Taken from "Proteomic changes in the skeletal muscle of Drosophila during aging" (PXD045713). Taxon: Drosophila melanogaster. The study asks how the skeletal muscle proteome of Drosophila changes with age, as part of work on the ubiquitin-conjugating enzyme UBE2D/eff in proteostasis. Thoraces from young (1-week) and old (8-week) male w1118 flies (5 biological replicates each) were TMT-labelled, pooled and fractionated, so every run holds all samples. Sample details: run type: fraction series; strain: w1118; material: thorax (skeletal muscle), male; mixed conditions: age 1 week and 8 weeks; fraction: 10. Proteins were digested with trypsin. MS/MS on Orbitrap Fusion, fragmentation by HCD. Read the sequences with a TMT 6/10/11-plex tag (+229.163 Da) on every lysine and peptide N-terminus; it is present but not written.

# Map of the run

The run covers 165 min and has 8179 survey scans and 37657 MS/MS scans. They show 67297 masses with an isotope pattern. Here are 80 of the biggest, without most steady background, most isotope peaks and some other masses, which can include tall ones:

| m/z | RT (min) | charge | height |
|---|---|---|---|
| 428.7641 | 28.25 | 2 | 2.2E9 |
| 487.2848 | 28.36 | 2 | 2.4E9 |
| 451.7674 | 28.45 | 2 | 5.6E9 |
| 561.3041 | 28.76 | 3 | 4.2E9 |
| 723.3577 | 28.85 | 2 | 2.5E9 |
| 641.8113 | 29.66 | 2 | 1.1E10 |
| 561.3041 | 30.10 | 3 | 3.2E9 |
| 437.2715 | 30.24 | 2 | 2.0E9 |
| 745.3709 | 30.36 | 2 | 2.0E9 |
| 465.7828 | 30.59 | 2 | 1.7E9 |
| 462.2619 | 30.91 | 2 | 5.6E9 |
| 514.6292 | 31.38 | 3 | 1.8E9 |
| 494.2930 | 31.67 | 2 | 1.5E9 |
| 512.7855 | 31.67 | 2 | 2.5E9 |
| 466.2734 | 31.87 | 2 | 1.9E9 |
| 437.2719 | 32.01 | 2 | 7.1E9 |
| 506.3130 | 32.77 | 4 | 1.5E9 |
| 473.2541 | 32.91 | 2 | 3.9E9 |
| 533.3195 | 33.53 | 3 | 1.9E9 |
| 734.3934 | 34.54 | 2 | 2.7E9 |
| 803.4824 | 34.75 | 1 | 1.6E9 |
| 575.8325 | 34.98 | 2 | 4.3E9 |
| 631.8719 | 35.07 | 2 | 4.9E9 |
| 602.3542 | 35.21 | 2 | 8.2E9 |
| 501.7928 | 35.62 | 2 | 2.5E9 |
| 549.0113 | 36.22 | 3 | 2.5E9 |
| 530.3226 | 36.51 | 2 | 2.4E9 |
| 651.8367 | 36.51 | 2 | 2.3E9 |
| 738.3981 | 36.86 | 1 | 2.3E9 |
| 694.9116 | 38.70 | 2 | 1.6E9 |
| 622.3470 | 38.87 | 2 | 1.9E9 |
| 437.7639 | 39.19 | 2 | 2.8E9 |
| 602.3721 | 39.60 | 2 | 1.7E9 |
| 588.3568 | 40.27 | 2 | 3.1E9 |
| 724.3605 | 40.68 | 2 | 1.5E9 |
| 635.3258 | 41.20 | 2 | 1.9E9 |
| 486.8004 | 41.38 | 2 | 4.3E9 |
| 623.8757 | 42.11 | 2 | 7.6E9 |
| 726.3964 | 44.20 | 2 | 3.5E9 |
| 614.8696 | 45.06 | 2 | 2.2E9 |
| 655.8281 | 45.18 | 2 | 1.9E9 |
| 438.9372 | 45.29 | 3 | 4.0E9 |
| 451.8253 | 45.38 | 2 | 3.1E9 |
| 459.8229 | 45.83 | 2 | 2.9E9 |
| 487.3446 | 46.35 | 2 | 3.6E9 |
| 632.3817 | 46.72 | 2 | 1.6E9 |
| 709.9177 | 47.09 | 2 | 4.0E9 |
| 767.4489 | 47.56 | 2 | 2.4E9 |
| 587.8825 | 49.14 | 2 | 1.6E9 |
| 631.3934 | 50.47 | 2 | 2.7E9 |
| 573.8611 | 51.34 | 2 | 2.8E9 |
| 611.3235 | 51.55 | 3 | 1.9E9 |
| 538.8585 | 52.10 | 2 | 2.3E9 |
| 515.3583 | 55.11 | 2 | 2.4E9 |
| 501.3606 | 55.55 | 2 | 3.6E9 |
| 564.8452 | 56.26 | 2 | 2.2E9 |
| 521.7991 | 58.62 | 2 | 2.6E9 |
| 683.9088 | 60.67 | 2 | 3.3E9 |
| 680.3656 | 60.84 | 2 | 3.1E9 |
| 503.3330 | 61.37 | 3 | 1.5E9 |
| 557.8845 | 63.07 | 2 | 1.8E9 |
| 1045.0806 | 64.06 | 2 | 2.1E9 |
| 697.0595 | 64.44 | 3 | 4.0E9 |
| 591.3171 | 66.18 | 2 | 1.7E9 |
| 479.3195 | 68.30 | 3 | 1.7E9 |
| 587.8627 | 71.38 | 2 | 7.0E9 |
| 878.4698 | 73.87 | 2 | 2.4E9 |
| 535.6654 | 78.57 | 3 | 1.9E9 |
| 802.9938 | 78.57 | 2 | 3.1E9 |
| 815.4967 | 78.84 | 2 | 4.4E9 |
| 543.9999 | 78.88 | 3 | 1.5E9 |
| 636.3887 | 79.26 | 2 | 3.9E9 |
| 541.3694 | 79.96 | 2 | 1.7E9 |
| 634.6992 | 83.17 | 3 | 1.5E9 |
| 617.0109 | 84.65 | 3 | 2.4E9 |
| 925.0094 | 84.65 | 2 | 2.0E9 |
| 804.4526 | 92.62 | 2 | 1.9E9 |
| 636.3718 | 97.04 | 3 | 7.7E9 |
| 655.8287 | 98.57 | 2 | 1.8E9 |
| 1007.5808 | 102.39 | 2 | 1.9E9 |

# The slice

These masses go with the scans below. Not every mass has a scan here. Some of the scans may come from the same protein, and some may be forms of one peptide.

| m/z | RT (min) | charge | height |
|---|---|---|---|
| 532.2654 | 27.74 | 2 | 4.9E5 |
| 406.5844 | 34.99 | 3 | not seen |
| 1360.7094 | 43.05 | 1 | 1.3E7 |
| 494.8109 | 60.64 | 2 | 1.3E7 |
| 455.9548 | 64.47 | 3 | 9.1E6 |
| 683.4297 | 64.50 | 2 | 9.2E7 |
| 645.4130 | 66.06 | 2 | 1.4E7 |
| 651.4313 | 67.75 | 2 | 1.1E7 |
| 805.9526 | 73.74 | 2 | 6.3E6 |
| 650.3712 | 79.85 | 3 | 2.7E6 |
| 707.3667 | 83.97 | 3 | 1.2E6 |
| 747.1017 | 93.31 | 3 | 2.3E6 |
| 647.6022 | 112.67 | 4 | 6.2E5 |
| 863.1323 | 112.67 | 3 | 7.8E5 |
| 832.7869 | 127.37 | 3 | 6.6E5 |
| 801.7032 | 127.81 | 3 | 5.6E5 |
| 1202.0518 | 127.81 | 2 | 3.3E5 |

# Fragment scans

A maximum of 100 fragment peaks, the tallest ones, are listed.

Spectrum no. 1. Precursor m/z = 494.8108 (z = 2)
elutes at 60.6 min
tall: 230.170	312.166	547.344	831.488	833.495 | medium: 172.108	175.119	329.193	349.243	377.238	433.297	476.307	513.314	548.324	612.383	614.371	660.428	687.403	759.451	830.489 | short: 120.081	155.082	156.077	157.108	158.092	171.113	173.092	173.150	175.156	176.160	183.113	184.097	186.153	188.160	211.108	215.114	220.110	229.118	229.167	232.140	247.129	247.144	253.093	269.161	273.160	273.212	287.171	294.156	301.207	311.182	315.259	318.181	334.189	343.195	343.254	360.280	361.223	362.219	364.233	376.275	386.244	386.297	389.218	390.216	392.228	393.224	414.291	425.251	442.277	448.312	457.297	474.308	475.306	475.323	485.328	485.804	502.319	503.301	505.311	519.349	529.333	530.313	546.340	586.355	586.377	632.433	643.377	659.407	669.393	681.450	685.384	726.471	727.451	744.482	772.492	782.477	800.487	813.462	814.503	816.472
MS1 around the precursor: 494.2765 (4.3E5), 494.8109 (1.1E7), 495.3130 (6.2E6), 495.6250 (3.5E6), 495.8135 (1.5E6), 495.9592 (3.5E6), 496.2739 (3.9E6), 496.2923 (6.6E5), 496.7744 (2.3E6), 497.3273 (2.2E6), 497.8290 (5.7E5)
Assigned peaks: 175.12: y1, 232.14: y2, 329.19: y3, 442.28: y4, 513.31: y5, 612.38: y6, 377.24: b1, 476.31: b2, 547.34: b3, 660.43: b4, 814.50: b6, 157.11: y1-H2O, 158.09: y1-NH3, 215.11: y2-NH3, 311.18: y3-H2O, 312.17: y3-NH3, 425.25: y4-NH3, 529.33: b3-H2O, 349.24: a1, 448.31: a2, 519.35: a3, 632.43: a4, 485.80: parent-H2O²⁺, 155.08: internal PG, 171.11: internal VA, 120.08: F immonium, 230.17: whole tag
Peptide call: FVAIPGR
Confidence: confident, 99%
From: leucine--tRNA ligase (LeuRS-m, Q9VZ82)

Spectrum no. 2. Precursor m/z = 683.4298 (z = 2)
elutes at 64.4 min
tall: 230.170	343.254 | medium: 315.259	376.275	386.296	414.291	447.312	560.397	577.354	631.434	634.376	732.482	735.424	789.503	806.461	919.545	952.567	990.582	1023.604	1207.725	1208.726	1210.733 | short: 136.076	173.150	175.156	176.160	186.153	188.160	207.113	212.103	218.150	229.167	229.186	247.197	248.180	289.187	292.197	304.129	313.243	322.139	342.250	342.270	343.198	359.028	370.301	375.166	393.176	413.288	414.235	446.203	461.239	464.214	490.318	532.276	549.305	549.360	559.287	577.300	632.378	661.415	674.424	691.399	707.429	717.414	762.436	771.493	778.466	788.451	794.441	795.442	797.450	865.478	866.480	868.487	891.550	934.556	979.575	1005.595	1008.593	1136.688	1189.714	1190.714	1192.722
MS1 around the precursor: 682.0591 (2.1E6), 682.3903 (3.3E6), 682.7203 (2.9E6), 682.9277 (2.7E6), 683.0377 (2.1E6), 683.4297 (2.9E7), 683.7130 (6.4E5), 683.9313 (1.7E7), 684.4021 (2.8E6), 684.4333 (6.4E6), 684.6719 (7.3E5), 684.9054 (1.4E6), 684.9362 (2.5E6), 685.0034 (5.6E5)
Assigned peaks: 376.28: y1, 447.31: y2, 560.40: y3, 631.43: y4, 732.48: y5, 789.50: y6, 952.57: y7, 1023.60: y8, 343.25: b1, 414.29: b2, 577.35: b3, 634.38: b4, 735.42: b5, 806.46: b6, 919.55: b7, 990.58: b8, 771.49: y6-H2O, 934.56: y7-H2O, 1005.60: y8-H2O, 717.41: b5-H2O, 788.45: b6-H2O, 315.26: a1, 386.30: a2, 549.36: a3, 707.43: a5, 778.47: a6, 891.55: a7, 674.42: parent-H2O²⁺, 304.13: internal YGT-H2O, 322.14: internal YGT, 343.20: internal GTAL, 393.18: internal AYGT, 136.08: Y immonium, 230.17: whole tag
Peptide call: LAYGTALAK
Confidence: confident, 99%
From: transketolase (Tkt, Q9VHN7)

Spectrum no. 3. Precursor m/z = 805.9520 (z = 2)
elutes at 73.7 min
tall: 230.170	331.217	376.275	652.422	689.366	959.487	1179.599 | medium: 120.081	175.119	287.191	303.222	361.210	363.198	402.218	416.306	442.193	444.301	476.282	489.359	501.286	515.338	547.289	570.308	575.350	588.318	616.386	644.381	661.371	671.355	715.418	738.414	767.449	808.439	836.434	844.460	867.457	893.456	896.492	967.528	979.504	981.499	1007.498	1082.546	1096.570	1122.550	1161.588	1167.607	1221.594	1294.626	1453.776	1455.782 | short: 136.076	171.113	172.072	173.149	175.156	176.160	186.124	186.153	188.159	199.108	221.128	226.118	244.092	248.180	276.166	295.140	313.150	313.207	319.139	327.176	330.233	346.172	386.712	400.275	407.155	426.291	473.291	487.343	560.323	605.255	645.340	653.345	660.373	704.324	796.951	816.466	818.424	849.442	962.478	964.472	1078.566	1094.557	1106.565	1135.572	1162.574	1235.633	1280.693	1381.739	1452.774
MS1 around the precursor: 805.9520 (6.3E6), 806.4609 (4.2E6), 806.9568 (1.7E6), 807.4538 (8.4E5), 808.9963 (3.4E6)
Assigned peaks: 376.28: y1, 489.36: y2, 652.42: y3, 767.45: y4, 896.49: y5, 967.53: y6, 1096.57: y7, 1167.61: y8, 1280.69: y9, 331.22: b1, 444.30: b2, 515.34: b3, 644.38: b4, 715.42: b5, 844.46: b6, 959.49: b7, 1122.55: b8, 1235.63: b9, 1078.57: y7-H2O, 426.29: b2-H2O, 303.22: a1, 416.31: a2, 487.34: a3, 616.39: a4, 816.47: a6, 1094.56: a8, 796.95: parent-H2O²⁺, 136.08: Y immonium, 230.17: whole tag
Peptide call: TIAEAEDYLK
Confidence: confident, 99%
From: LD10135p (A16, Q9VK43)

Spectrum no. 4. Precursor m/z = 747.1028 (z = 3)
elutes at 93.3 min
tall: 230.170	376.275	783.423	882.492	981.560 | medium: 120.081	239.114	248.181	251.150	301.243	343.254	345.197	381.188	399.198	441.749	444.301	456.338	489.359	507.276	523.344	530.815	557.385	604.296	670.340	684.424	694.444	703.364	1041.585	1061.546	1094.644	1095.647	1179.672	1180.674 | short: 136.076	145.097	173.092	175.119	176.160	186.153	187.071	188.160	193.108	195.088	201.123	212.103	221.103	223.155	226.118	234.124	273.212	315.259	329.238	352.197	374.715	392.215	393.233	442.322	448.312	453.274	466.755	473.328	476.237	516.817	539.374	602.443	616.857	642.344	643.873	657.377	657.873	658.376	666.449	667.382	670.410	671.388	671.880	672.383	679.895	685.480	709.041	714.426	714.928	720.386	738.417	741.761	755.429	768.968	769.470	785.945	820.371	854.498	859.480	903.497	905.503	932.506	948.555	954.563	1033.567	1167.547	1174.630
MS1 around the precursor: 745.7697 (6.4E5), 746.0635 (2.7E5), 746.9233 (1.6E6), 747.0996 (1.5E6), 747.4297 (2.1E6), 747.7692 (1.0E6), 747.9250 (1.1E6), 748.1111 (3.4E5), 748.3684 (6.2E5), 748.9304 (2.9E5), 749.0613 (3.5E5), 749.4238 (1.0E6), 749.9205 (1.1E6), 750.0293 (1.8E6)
Assigned peaks: 376.28: y1, 523.34: y2, 670.41: y3, 954.56: y6, 1179.67: y8, 768.97: y9²⁺, 345.20: b1, 476.24: b2, 604.30: b3, 703.36: b4, 530.82: b5²⁺, 671.88: b8²⁺, 932.51: b12²⁺, 120.08: F immonium, 230.17: whole tag, 672.38: b8²⁺+i, 769.47: y9²⁺+i, 1180.67: y8+i
Peptide call: DMQVKPQGLNFFK
Confidence: fairly confident, 95%
From: Calpain-B (CalpB, Q9VT65)

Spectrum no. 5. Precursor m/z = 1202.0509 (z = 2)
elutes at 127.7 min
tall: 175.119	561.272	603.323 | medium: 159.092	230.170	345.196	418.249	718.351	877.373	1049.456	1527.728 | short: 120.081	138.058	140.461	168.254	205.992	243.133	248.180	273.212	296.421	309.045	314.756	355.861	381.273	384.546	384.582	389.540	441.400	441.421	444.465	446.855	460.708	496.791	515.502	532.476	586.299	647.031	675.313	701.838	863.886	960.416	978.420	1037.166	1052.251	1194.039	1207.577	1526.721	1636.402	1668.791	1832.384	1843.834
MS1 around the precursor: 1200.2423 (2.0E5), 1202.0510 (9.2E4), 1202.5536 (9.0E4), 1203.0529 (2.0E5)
Assigned peaks: 175.12: y1, 603.32: y4, 718.35: y5, 1207.58: y9, 1526.72: y12, 345.20: b1, 561.27: b3, 675.31: b4, 877.37: b6, 978.42: b7, 1049.46: b8, 586.30: y4-NH3, 960.42: b7-H2O, 418.25: a2, 243.13: internal LE, 120.08: F immonium, 159.09: W immonium, 230.17: whole tag, 1527.73: y12+i
Peptide call: DTDNSDTAFFNLDDWLER
Confidence: confident, 99%
From: Calpain-B (CalpB, Q9VT65)

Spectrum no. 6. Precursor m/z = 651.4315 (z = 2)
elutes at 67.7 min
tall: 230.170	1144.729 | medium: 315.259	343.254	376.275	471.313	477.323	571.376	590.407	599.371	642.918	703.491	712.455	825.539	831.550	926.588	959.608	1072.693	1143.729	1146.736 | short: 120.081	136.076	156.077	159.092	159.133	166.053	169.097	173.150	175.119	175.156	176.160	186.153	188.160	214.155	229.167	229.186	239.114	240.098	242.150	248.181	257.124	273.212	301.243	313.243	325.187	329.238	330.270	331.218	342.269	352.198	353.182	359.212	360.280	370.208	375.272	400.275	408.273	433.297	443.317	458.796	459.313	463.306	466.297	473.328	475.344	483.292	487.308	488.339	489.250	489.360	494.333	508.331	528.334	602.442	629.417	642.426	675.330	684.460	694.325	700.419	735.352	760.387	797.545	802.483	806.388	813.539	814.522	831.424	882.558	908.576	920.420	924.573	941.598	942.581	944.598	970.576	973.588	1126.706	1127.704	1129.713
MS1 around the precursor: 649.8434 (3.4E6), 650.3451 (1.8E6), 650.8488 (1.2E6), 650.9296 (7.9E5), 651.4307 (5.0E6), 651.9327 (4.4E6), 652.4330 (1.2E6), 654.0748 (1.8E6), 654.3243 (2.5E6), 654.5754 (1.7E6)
Assigned peaks: 376.28: y1, 489.36: y2, 602.44: y3, 703.49: y4, 959.61: y7, 343.25: b1, 400.28: b2, 528.33: b3, 599.37: b4, 700.42: b5, 926.59: b7, 941.60: y7-H2O, 942.58: y7-NH3, 908.58: b7-H2O, 315.26: a1, 571.38: a4, 642.43: parent-H2O²⁺, 642.92: parent-NH3²⁺, 257.12: internal GQA, 230.17: whole tag
Peptide call: LGQATILK
Confidence: confident, 99%
From: Proliferating cell nuclear antigen (PCNA, P17917)

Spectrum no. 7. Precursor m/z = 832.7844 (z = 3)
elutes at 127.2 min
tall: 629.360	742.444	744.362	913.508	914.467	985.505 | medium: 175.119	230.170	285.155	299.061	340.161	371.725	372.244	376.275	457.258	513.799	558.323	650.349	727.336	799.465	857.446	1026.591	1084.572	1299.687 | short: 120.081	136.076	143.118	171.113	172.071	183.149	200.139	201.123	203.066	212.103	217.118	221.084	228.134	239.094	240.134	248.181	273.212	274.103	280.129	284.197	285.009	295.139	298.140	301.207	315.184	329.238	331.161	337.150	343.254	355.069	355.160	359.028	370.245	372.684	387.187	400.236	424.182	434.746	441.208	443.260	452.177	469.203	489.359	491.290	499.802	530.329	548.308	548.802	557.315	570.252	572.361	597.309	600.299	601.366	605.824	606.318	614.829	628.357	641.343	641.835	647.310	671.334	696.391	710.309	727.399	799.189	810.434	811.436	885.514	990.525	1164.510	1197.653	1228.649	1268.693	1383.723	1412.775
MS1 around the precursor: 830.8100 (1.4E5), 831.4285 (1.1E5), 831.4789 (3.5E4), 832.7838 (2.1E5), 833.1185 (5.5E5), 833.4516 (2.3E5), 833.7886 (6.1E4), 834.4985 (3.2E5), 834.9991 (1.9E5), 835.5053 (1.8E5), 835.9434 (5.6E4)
Assigned peaks: 175.12: y1, 647.31: y5, 744.36: y6, 372.68: y6²⁺, 857.45: y7, 914.47: y8, 985.51: y9, 1084.57: y10, 1197.65: y11, 1268.69: y12, 1383.72: y13, 301.21: b1, 372.24: b2, 558.32: b3, 629.36: b4, 742.44: b5, 799.47: b6, 913.51: b7, 1026.59: b8, 1228.65: b10, 1299.69: b11, 1412.78: b12, 727.34: y6-NH3, 273.21: a1, 530.33: a3, 601.37: a4, 885.51: a7, 143.12: internal LG-CO, 171.11: internal LG, 172.07: internal GN, 200.14: internal NI-CO, 201.12: internal IS, 203.07: internal SD, 212.10: internal PN, 228.13: internal NI, 274.10: internal SDA, 284.20: internal ALV, 285.16: internal LGN, 340.16: internal PNQ, 387.19: internal ISDA, 441.21: internal PNQT, 570.25: internal PNQTE, 230.17: whole tag
Peptide call: AAWALGNISDALVAGIPNQTER
Confidence: confident, 99%
From: HEAT repeat-containing protein 6 (EG:34F3.4, O77435)

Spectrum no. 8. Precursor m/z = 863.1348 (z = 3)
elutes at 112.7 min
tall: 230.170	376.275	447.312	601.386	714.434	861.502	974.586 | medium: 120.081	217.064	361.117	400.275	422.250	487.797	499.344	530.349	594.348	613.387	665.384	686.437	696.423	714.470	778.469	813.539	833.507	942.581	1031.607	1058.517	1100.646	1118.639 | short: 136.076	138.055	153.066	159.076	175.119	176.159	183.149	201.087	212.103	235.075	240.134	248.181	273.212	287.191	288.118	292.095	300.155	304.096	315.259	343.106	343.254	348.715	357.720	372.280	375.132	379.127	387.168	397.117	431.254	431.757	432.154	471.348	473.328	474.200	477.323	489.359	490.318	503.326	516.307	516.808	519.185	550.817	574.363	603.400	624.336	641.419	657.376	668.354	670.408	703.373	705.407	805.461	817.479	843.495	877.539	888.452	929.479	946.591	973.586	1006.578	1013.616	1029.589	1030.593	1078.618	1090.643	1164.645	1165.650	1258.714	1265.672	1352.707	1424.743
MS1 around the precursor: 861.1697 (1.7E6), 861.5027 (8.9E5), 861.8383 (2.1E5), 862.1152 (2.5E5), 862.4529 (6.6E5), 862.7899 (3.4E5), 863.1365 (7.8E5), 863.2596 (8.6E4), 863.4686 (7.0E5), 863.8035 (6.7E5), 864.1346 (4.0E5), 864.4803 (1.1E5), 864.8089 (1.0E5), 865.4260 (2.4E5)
Assigned peaks: 376.28: y1, 447.31: y2, 594.35: y3, 665.38: y4, 778.47: y5, 877.54: y6, 1006.58: y7, 1164.65: y9, 287.19: b1, 400.28: b2, 499.34: b3, 613.39: b4, 714.43: b5, 861.50: b6, 974.59: b7, 1031.61: b8, 1118.64: b9, 1265.67: b10, 1352.71: b11, 530.35: y3-CH4SO, 601.39: y4-CH4SO, 714.47: y5-CH4SO, 813.54: y6-CH4SO, 942.58: y7-CH4SO, 1013.62: y8-CH4SO, 1100.65: y9-CH4SO, 1258.71: y11-CH4SO, 696.42: b5-H2O, 843.50: b6-H2O, 372.28: a2, 471.35: a3, 686.44: a5, 833.51: a6, 946.59: a7, 1090.64: a9, 159.08: internal SA, 201.09: internal AE, 217.06: internal SM[+15.9949]-H2O, 235.08: internal SM[+15.9949], 288.12: internal SAE, 292.10: internal GSM[+15.9949], 300.16: internal AEV, 379.13: internal GSM[+15.9949]S, 120.08: F immonium, 230.17: whole tag, 1165.65: y9+i
Peptide call: GLVNTFIGSM[+15.9949]SASAEVLAM[+15.9949]AK
Confidence: confident, 99%
From: Cytochrome b-c1 complex subunit Rieske, mitochondrial (RFeSP, Q9VQ29)

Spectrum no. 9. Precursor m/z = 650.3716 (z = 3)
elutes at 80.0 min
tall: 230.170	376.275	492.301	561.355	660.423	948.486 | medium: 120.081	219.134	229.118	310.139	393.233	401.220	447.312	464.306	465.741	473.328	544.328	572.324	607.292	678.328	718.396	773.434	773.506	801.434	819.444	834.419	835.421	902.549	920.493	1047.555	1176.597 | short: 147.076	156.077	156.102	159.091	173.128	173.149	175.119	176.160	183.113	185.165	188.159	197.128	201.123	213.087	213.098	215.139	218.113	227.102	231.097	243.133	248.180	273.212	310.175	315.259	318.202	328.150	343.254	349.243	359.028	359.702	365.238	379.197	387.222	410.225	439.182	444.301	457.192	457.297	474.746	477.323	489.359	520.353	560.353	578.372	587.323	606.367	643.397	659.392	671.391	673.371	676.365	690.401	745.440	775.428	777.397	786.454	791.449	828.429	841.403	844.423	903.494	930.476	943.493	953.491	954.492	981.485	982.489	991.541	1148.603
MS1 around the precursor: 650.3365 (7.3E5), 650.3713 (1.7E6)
Assigned peaks: 376.28: y1, 447.31: y2, 561.36: y3, 660.42: y4, 773.51: y5, 902.55: y6, 393.23: b1, 492.30: b2, 718.40: b4, 819.44: b5, 948.49: b6, 1047.56: b7, 1176.60: b8, 544.33: y3-NH3, 643.40: y4-NH3, 801.43: b5-H2O, 930.48: b6-H2O, 365.24: a1, 464.31: a2, 690.40: a4, 791.45: a5, 920.49: a6, 1148.60: a8, 197.13: internal VP, 201.12: internal EV-CO, 213.09: internal ET-H2O, 215.14: internal EI-CO, 227.10: internal PE, 229.12: internal EV, 231.10: internal ET, 243.13: internal EI, 310.14: internal PET-H2O, 328.15: internal PET, 457.19: internal PETE, 230.17: whole tag
Peptide call: YVPETEVEIVNAK
Confidence: confident, 99%
From: leucine--tRNA ligase (LeuRS-m, Q9VZ82)

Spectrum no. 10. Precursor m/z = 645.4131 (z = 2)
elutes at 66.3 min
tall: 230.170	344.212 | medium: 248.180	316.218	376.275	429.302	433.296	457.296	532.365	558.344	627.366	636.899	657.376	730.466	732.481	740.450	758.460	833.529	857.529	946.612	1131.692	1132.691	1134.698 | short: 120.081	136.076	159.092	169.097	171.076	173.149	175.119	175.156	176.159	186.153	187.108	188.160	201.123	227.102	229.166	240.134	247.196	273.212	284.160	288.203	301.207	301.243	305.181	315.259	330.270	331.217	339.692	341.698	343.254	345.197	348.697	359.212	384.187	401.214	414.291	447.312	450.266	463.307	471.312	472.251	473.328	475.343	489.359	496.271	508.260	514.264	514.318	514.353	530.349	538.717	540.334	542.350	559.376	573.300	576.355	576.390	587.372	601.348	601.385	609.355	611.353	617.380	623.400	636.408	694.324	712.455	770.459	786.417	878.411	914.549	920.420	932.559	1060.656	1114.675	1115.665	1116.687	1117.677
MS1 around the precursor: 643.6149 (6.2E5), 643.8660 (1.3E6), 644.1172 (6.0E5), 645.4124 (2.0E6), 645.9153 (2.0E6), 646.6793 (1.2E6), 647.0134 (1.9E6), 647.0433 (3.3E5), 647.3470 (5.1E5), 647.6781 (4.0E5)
Assigned peaks: 376.28: y1, 433.30: y2, 532.37: y3, 732.48: y5, 833.53: y6, 946.61: y7, 344.21: b1, 457.30: b2, 558.34: b3, 758.46: b5, 857.53: b6, 914.55: b7, 514.35: y3-H2O, 540.33: b3-H2O, 627.37: b4-H2O, 740.45: b5-H2O, 316.22: a1, 429.30: a2, 530.35: a3, 730.47: a5, 636.41: parent-H2O²⁺, 636.90: parent-NH3²⁺, 201.12: internal SI, 230.17: whole tag
Peptide call: NLTSIVGK
Confidence: tentative, 60%
Next best: NITSLVGK (doubtful, 20%)
From: Galactose mutarotase (CG32444-RA, B5RJN5), if the peptide is right

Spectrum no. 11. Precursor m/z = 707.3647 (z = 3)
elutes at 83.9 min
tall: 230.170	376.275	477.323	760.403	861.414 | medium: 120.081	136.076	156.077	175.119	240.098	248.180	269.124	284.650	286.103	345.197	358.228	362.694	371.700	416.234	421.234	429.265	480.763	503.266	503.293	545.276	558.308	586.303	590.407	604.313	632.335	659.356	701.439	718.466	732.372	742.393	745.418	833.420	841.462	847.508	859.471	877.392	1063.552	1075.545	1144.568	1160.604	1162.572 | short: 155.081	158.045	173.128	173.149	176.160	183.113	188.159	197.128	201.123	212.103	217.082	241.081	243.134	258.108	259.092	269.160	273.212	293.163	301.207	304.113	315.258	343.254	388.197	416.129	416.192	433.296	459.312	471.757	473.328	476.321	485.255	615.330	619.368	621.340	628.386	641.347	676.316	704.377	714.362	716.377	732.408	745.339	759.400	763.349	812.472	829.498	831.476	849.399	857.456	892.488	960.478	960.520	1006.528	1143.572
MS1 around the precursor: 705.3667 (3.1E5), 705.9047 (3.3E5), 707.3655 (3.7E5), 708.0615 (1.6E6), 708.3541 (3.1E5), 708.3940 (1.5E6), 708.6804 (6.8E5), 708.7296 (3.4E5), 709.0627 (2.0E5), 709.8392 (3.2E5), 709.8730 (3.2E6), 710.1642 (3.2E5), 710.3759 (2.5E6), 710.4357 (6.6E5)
Assigned peaks: 175.12: y1, 503.29: y4, 632.34: y5, 745.42: y6, 892.49: y7, 1006.53: y8, 1063.55: y9, 1160.60: y10, 345.20: b1, 416.23: b2, 503.27: b3, 604.31: b4, 732.37: b5, 861.41: b6, 960.48: b7, 1143.57: y10-NH3, 621.34: y11-H2O²⁺, 485.26: b3-H2O, 586.30: b4-H2O, 714.36: b5-H2O, 704.38: a5, 833.42: a6, 269.12: internal PGN, 416.19: internal PGNF, 120.08: F immonium, 230.17: whole tag
Peptide call: DASTQEVPGNFLETINR
Confidence: confident, 99%
From: Probable cytochrome P450 12a5, mitochondrial (Cyp12a5, Q9VE01)
Another precursor seems to contribute: QAETTVTDSLEQLTK, 3+, precursor 708.06. Ions: 376.28: y1, 429.27: b2, 477.32: y2, 558.31: b3, 590.41: y3, 659.36: b4, 718.47: y4, 760.40: b5, 847.51: y5, 859.47: b6, 960.52: b7, 1075.55: b8, 1162.57: b9

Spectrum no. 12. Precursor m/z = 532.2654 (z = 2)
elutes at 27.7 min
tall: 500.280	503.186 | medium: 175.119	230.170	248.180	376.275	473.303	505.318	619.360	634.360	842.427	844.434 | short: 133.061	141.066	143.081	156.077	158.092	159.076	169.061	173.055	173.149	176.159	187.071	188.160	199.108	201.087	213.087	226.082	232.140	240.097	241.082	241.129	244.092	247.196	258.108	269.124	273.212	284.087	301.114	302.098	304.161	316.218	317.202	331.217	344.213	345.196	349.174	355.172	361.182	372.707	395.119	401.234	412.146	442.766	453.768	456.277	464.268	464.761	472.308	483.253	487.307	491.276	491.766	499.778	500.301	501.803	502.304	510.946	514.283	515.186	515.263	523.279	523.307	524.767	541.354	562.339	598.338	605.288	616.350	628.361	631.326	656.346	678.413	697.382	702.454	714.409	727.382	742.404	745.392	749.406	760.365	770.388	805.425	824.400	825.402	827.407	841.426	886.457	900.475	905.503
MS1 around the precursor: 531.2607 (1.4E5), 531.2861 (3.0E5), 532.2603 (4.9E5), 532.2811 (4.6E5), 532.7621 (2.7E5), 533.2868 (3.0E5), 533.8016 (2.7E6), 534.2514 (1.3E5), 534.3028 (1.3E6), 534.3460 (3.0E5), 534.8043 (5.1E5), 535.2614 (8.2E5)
Assigned peaks: 175.12: y1, 304.16: y2, 605.29: y5, 344.21: b1, 631.33: b4, 760.37: b5, 158.09: y1-NH3, 316.22: a1, 230.17: whole tag
Peptide call: NDTAEER
Confidence: leaning, 70%
From: Cytochrome b-c1 complex subunit Rieske, mitochondrial (RFeSP, Q9VQ29), if the peptide is right

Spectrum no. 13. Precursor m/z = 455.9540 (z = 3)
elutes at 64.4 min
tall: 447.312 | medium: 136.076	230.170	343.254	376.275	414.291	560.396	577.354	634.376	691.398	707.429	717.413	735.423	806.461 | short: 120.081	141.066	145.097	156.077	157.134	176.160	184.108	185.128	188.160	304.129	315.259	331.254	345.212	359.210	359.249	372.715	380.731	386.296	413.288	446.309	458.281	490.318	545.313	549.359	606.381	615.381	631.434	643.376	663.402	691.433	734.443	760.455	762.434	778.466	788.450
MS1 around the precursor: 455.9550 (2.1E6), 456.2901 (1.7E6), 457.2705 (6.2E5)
The same neutral mass as scan 2, at another charge and at about the same time. The peaks in common include that scan's b3, b4, b5, b6, y1, y2, y3 and y4.
Assigned peaks: 376.28: y1, 447.31: y2, 560.40: y3, 631.43: y4, 343.25: b1, 414.29: b2, 577.35: b3, 634.38: b4, 735.42: b5, 806.46: b6, 359.25: y1-NH3, 717.41: b5-H2O, 788.45: b6-H2O, 315.26: a1, 386.30: a2, 549.36: a3, 606.38: a4, 707.43: a5, 778.47: a6, 157.13: internal AL-CO, 185.13: internal AL, 136.08: Y immonium, 230.17: whole tag
Peptide call: LAYGTALAK
Confidence: confident, 99%
From: transketolase (Tkt, Q9VHN7)

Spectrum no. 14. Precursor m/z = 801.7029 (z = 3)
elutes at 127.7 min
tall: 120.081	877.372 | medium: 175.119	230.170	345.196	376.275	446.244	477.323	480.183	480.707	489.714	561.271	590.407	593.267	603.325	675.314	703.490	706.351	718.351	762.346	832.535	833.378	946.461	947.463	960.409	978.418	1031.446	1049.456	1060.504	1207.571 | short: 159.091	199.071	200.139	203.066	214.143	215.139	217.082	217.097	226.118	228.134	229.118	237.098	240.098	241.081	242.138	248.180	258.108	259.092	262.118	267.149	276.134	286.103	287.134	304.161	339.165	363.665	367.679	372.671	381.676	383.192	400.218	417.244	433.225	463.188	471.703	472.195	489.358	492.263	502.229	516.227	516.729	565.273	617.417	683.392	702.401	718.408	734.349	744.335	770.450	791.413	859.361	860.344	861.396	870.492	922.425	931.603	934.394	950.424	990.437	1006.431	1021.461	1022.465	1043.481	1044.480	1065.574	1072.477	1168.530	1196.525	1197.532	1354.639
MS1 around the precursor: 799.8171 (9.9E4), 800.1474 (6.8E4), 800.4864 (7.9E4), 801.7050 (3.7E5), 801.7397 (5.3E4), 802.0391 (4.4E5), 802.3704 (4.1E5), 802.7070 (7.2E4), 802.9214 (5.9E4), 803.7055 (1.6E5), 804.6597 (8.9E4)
Same neutral mass as scan 5, in a different charge state and at about the same time. The peaks in common include scan 5's b4, b6, b7, b8, y1, y4, y5 and y9.
Assigned peaks: 175.12: y1, 304.16: y2, 417.24: y3, 603.33: y4, 718.35: y5, 833.38: y6, 946.46: y7, 1060.50: y8, 1207.57: y9, 1354.64: y10, 345.20: b1, 446.24: b2, 561.27: b3, 675.31: b4, 762.35: b5, 877.37: b6, 978.42: b7, 1049.46: b8, 1196.53: b9, 287.13: y2-NH3, 400.22: y3-NH3, 1043.48: y8-NH3, 744.34: b5-H2O, 859.36: b6-H2O, 860.34: b6-NH3, 960.41: b7-H2O, 1031.45: b8-H2O, 734.35: a5, 950.42: a7, 1021.46: a8, 1168.53: a9, 199.07: internal TD-H2O, 200.14: internal NL-CO, 203.07: internal SD, 217.08: internal TD, 228.13: internal NL, 229.12: internal LD, 262.12: internal FN, 120.08: F immonium, 159.09: W immonium, 230.17: whole tag, 947.46: y7+i, 1022.47: a8+i, 1197.53: b9+i
Peptide call: DTDNSDTAFFNLDDWLER
Confidence: confident, 99%
From: Calpain-B (CalpB, Q9VT65)

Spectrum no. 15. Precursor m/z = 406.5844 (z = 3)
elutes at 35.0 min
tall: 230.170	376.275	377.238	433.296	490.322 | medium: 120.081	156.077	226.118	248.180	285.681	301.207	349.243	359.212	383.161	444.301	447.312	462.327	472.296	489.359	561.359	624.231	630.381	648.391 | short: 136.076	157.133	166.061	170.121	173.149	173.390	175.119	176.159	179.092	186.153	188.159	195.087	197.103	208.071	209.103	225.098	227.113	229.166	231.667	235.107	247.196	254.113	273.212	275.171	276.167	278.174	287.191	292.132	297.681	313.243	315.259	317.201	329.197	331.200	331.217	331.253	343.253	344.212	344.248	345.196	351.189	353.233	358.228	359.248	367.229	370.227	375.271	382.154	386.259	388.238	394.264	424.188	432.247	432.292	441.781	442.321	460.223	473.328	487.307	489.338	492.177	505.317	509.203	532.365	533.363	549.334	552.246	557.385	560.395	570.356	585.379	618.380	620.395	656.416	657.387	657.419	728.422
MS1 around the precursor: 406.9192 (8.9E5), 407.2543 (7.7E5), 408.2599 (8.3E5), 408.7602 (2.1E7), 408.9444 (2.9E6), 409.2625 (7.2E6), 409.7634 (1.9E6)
Assigned peaks: 376.28: y1, 433.30: y2, 570.36: y3, 285.68: y3²⁺, 657.39: y4, 329.20: y4²⁺, 728.42: y5, 377.24: b1, 490.32: b2, 561.36: b3, 648.39: b4, 359.25: y1-NH3, 630.38: b4-H2O, 349.24: a1, 462.33: a2, 533.36: a3, 620.40: a4, 195.09: internal HG, 197.10: internal SH-CO, 225.10: internal SH, 120.08: F immonium, 230.17: whole tag
Peptide call: FIASHGK
Confidence: confident, 99%
From: Meduse (mdu, Q9VYM2)

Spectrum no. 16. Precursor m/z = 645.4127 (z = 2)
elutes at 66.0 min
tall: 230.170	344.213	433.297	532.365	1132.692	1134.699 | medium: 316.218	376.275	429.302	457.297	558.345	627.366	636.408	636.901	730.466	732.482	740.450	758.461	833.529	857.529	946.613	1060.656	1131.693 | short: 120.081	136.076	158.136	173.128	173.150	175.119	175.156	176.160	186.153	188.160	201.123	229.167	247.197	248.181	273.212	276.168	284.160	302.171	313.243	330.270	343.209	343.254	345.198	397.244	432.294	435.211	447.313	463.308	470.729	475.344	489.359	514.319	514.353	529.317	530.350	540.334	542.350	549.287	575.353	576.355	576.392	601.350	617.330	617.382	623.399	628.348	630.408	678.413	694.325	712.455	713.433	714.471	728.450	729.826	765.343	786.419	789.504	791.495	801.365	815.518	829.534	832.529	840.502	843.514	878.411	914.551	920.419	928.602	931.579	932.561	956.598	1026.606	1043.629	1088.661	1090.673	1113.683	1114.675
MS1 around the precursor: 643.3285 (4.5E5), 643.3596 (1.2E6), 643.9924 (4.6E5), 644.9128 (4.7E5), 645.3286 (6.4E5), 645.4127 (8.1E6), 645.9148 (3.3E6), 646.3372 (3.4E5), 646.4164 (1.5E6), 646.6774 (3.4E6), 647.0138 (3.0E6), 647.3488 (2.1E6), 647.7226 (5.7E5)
Assigned peaks: 376.28: y1, 433.30: y2, 532.37: y3, 732.48: y5, 833.53: y6, 946.61: y7, 344.21: b1, 457.30: b2, 558.35: b3, 758.46: b5, 857.53: b6, 914.55: b7, 514.35: y3-H2O, 714.47: y5-H2O, 815.52: y6-H2O, 928.60: y7-H2O, 540.33: b3-H2O, 627.37: b4-H2O, 628.35: b4-NH3, 740.45: b5-H2O, 840.50: b6-NH3, 316.22: a1, 429.30: a2, 530.35: a3, 730.47: a5, 829.53: a6, 636.41: parent-H2O²⁺, 636.90: parent-NH3²⁺, 173.13: internal SI-CO, 201.12: internal SI, 284.16: internal LTS-H2O, 302.17: internal LTS, 230.17: whole tag
Peptide call: NLTSIVGK
Confidence: leaning, 65%
Next best: NITSLVGK (doubtful, 20%)
From: Galactose mutarotase (CG32444-RA, B5RJN5)

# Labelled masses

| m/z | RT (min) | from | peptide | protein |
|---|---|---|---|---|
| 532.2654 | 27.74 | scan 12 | NDTAEER (uncertain) | RFeSP, if the peptide is right |
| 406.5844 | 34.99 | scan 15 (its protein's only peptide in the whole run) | FIASHGK | mdu (rests on one peptide) |
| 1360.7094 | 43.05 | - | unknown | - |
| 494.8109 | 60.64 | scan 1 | FVAIPGR | LeuRS-m |
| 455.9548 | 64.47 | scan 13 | LAYGTALAK | Tkt |
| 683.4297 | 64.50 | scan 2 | LAYGTALAK | Tkt |
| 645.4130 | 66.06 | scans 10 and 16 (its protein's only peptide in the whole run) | NLTSIVGK (I or L uncertain) | Galactose mutarotase (B5RJN5) (rests on one peptide) |
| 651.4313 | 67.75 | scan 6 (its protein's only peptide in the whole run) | LGQATILK | PCNA (rests on one peptide) |
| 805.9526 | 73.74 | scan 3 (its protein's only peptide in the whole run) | TIAEAEDYLK | A16 (rests on one peptide) |
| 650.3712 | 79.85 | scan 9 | YVPETEVEIVNAK | LeuRS-m |
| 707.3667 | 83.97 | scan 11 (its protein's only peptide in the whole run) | DASTQEVPGNFLETINR | Cyp12a5 (rests on one peptide) |
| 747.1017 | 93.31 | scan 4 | DMQVKPQGLNFFK | CalpB |
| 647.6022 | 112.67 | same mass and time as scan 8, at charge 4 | GLVNTFIGSM[+15.9949]SASAEVLAM[+15.9949]AK | RFeSP |
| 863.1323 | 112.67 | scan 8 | GLVNTFIGSM[+15.9949]SASAEVLAM[+15.9949]AK | RFeSP |
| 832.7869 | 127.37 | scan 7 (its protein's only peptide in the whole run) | AAWALGNISDALVAGIPNQTER | EG:34F3.4 (rests on one peptide) |
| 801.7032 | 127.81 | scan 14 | DTDNSDTAFFNLDDWLER | CalpB |
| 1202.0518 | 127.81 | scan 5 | DTDNSDTAFFNLDDWLER | CalpB |

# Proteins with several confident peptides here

- Scans 1 and 9: 2 peptides of leucine--tRNA ligase (LeuRS-m, Q9VZ82). These scans cover residues 554-566 and 747-753 of its 869 residues.
- Scans 4, 5 and 14: 2 peptides of Calpain-B (CalpB, Q9VT65). These scans cover residues 656-668 and 904-921 of its 925 residues.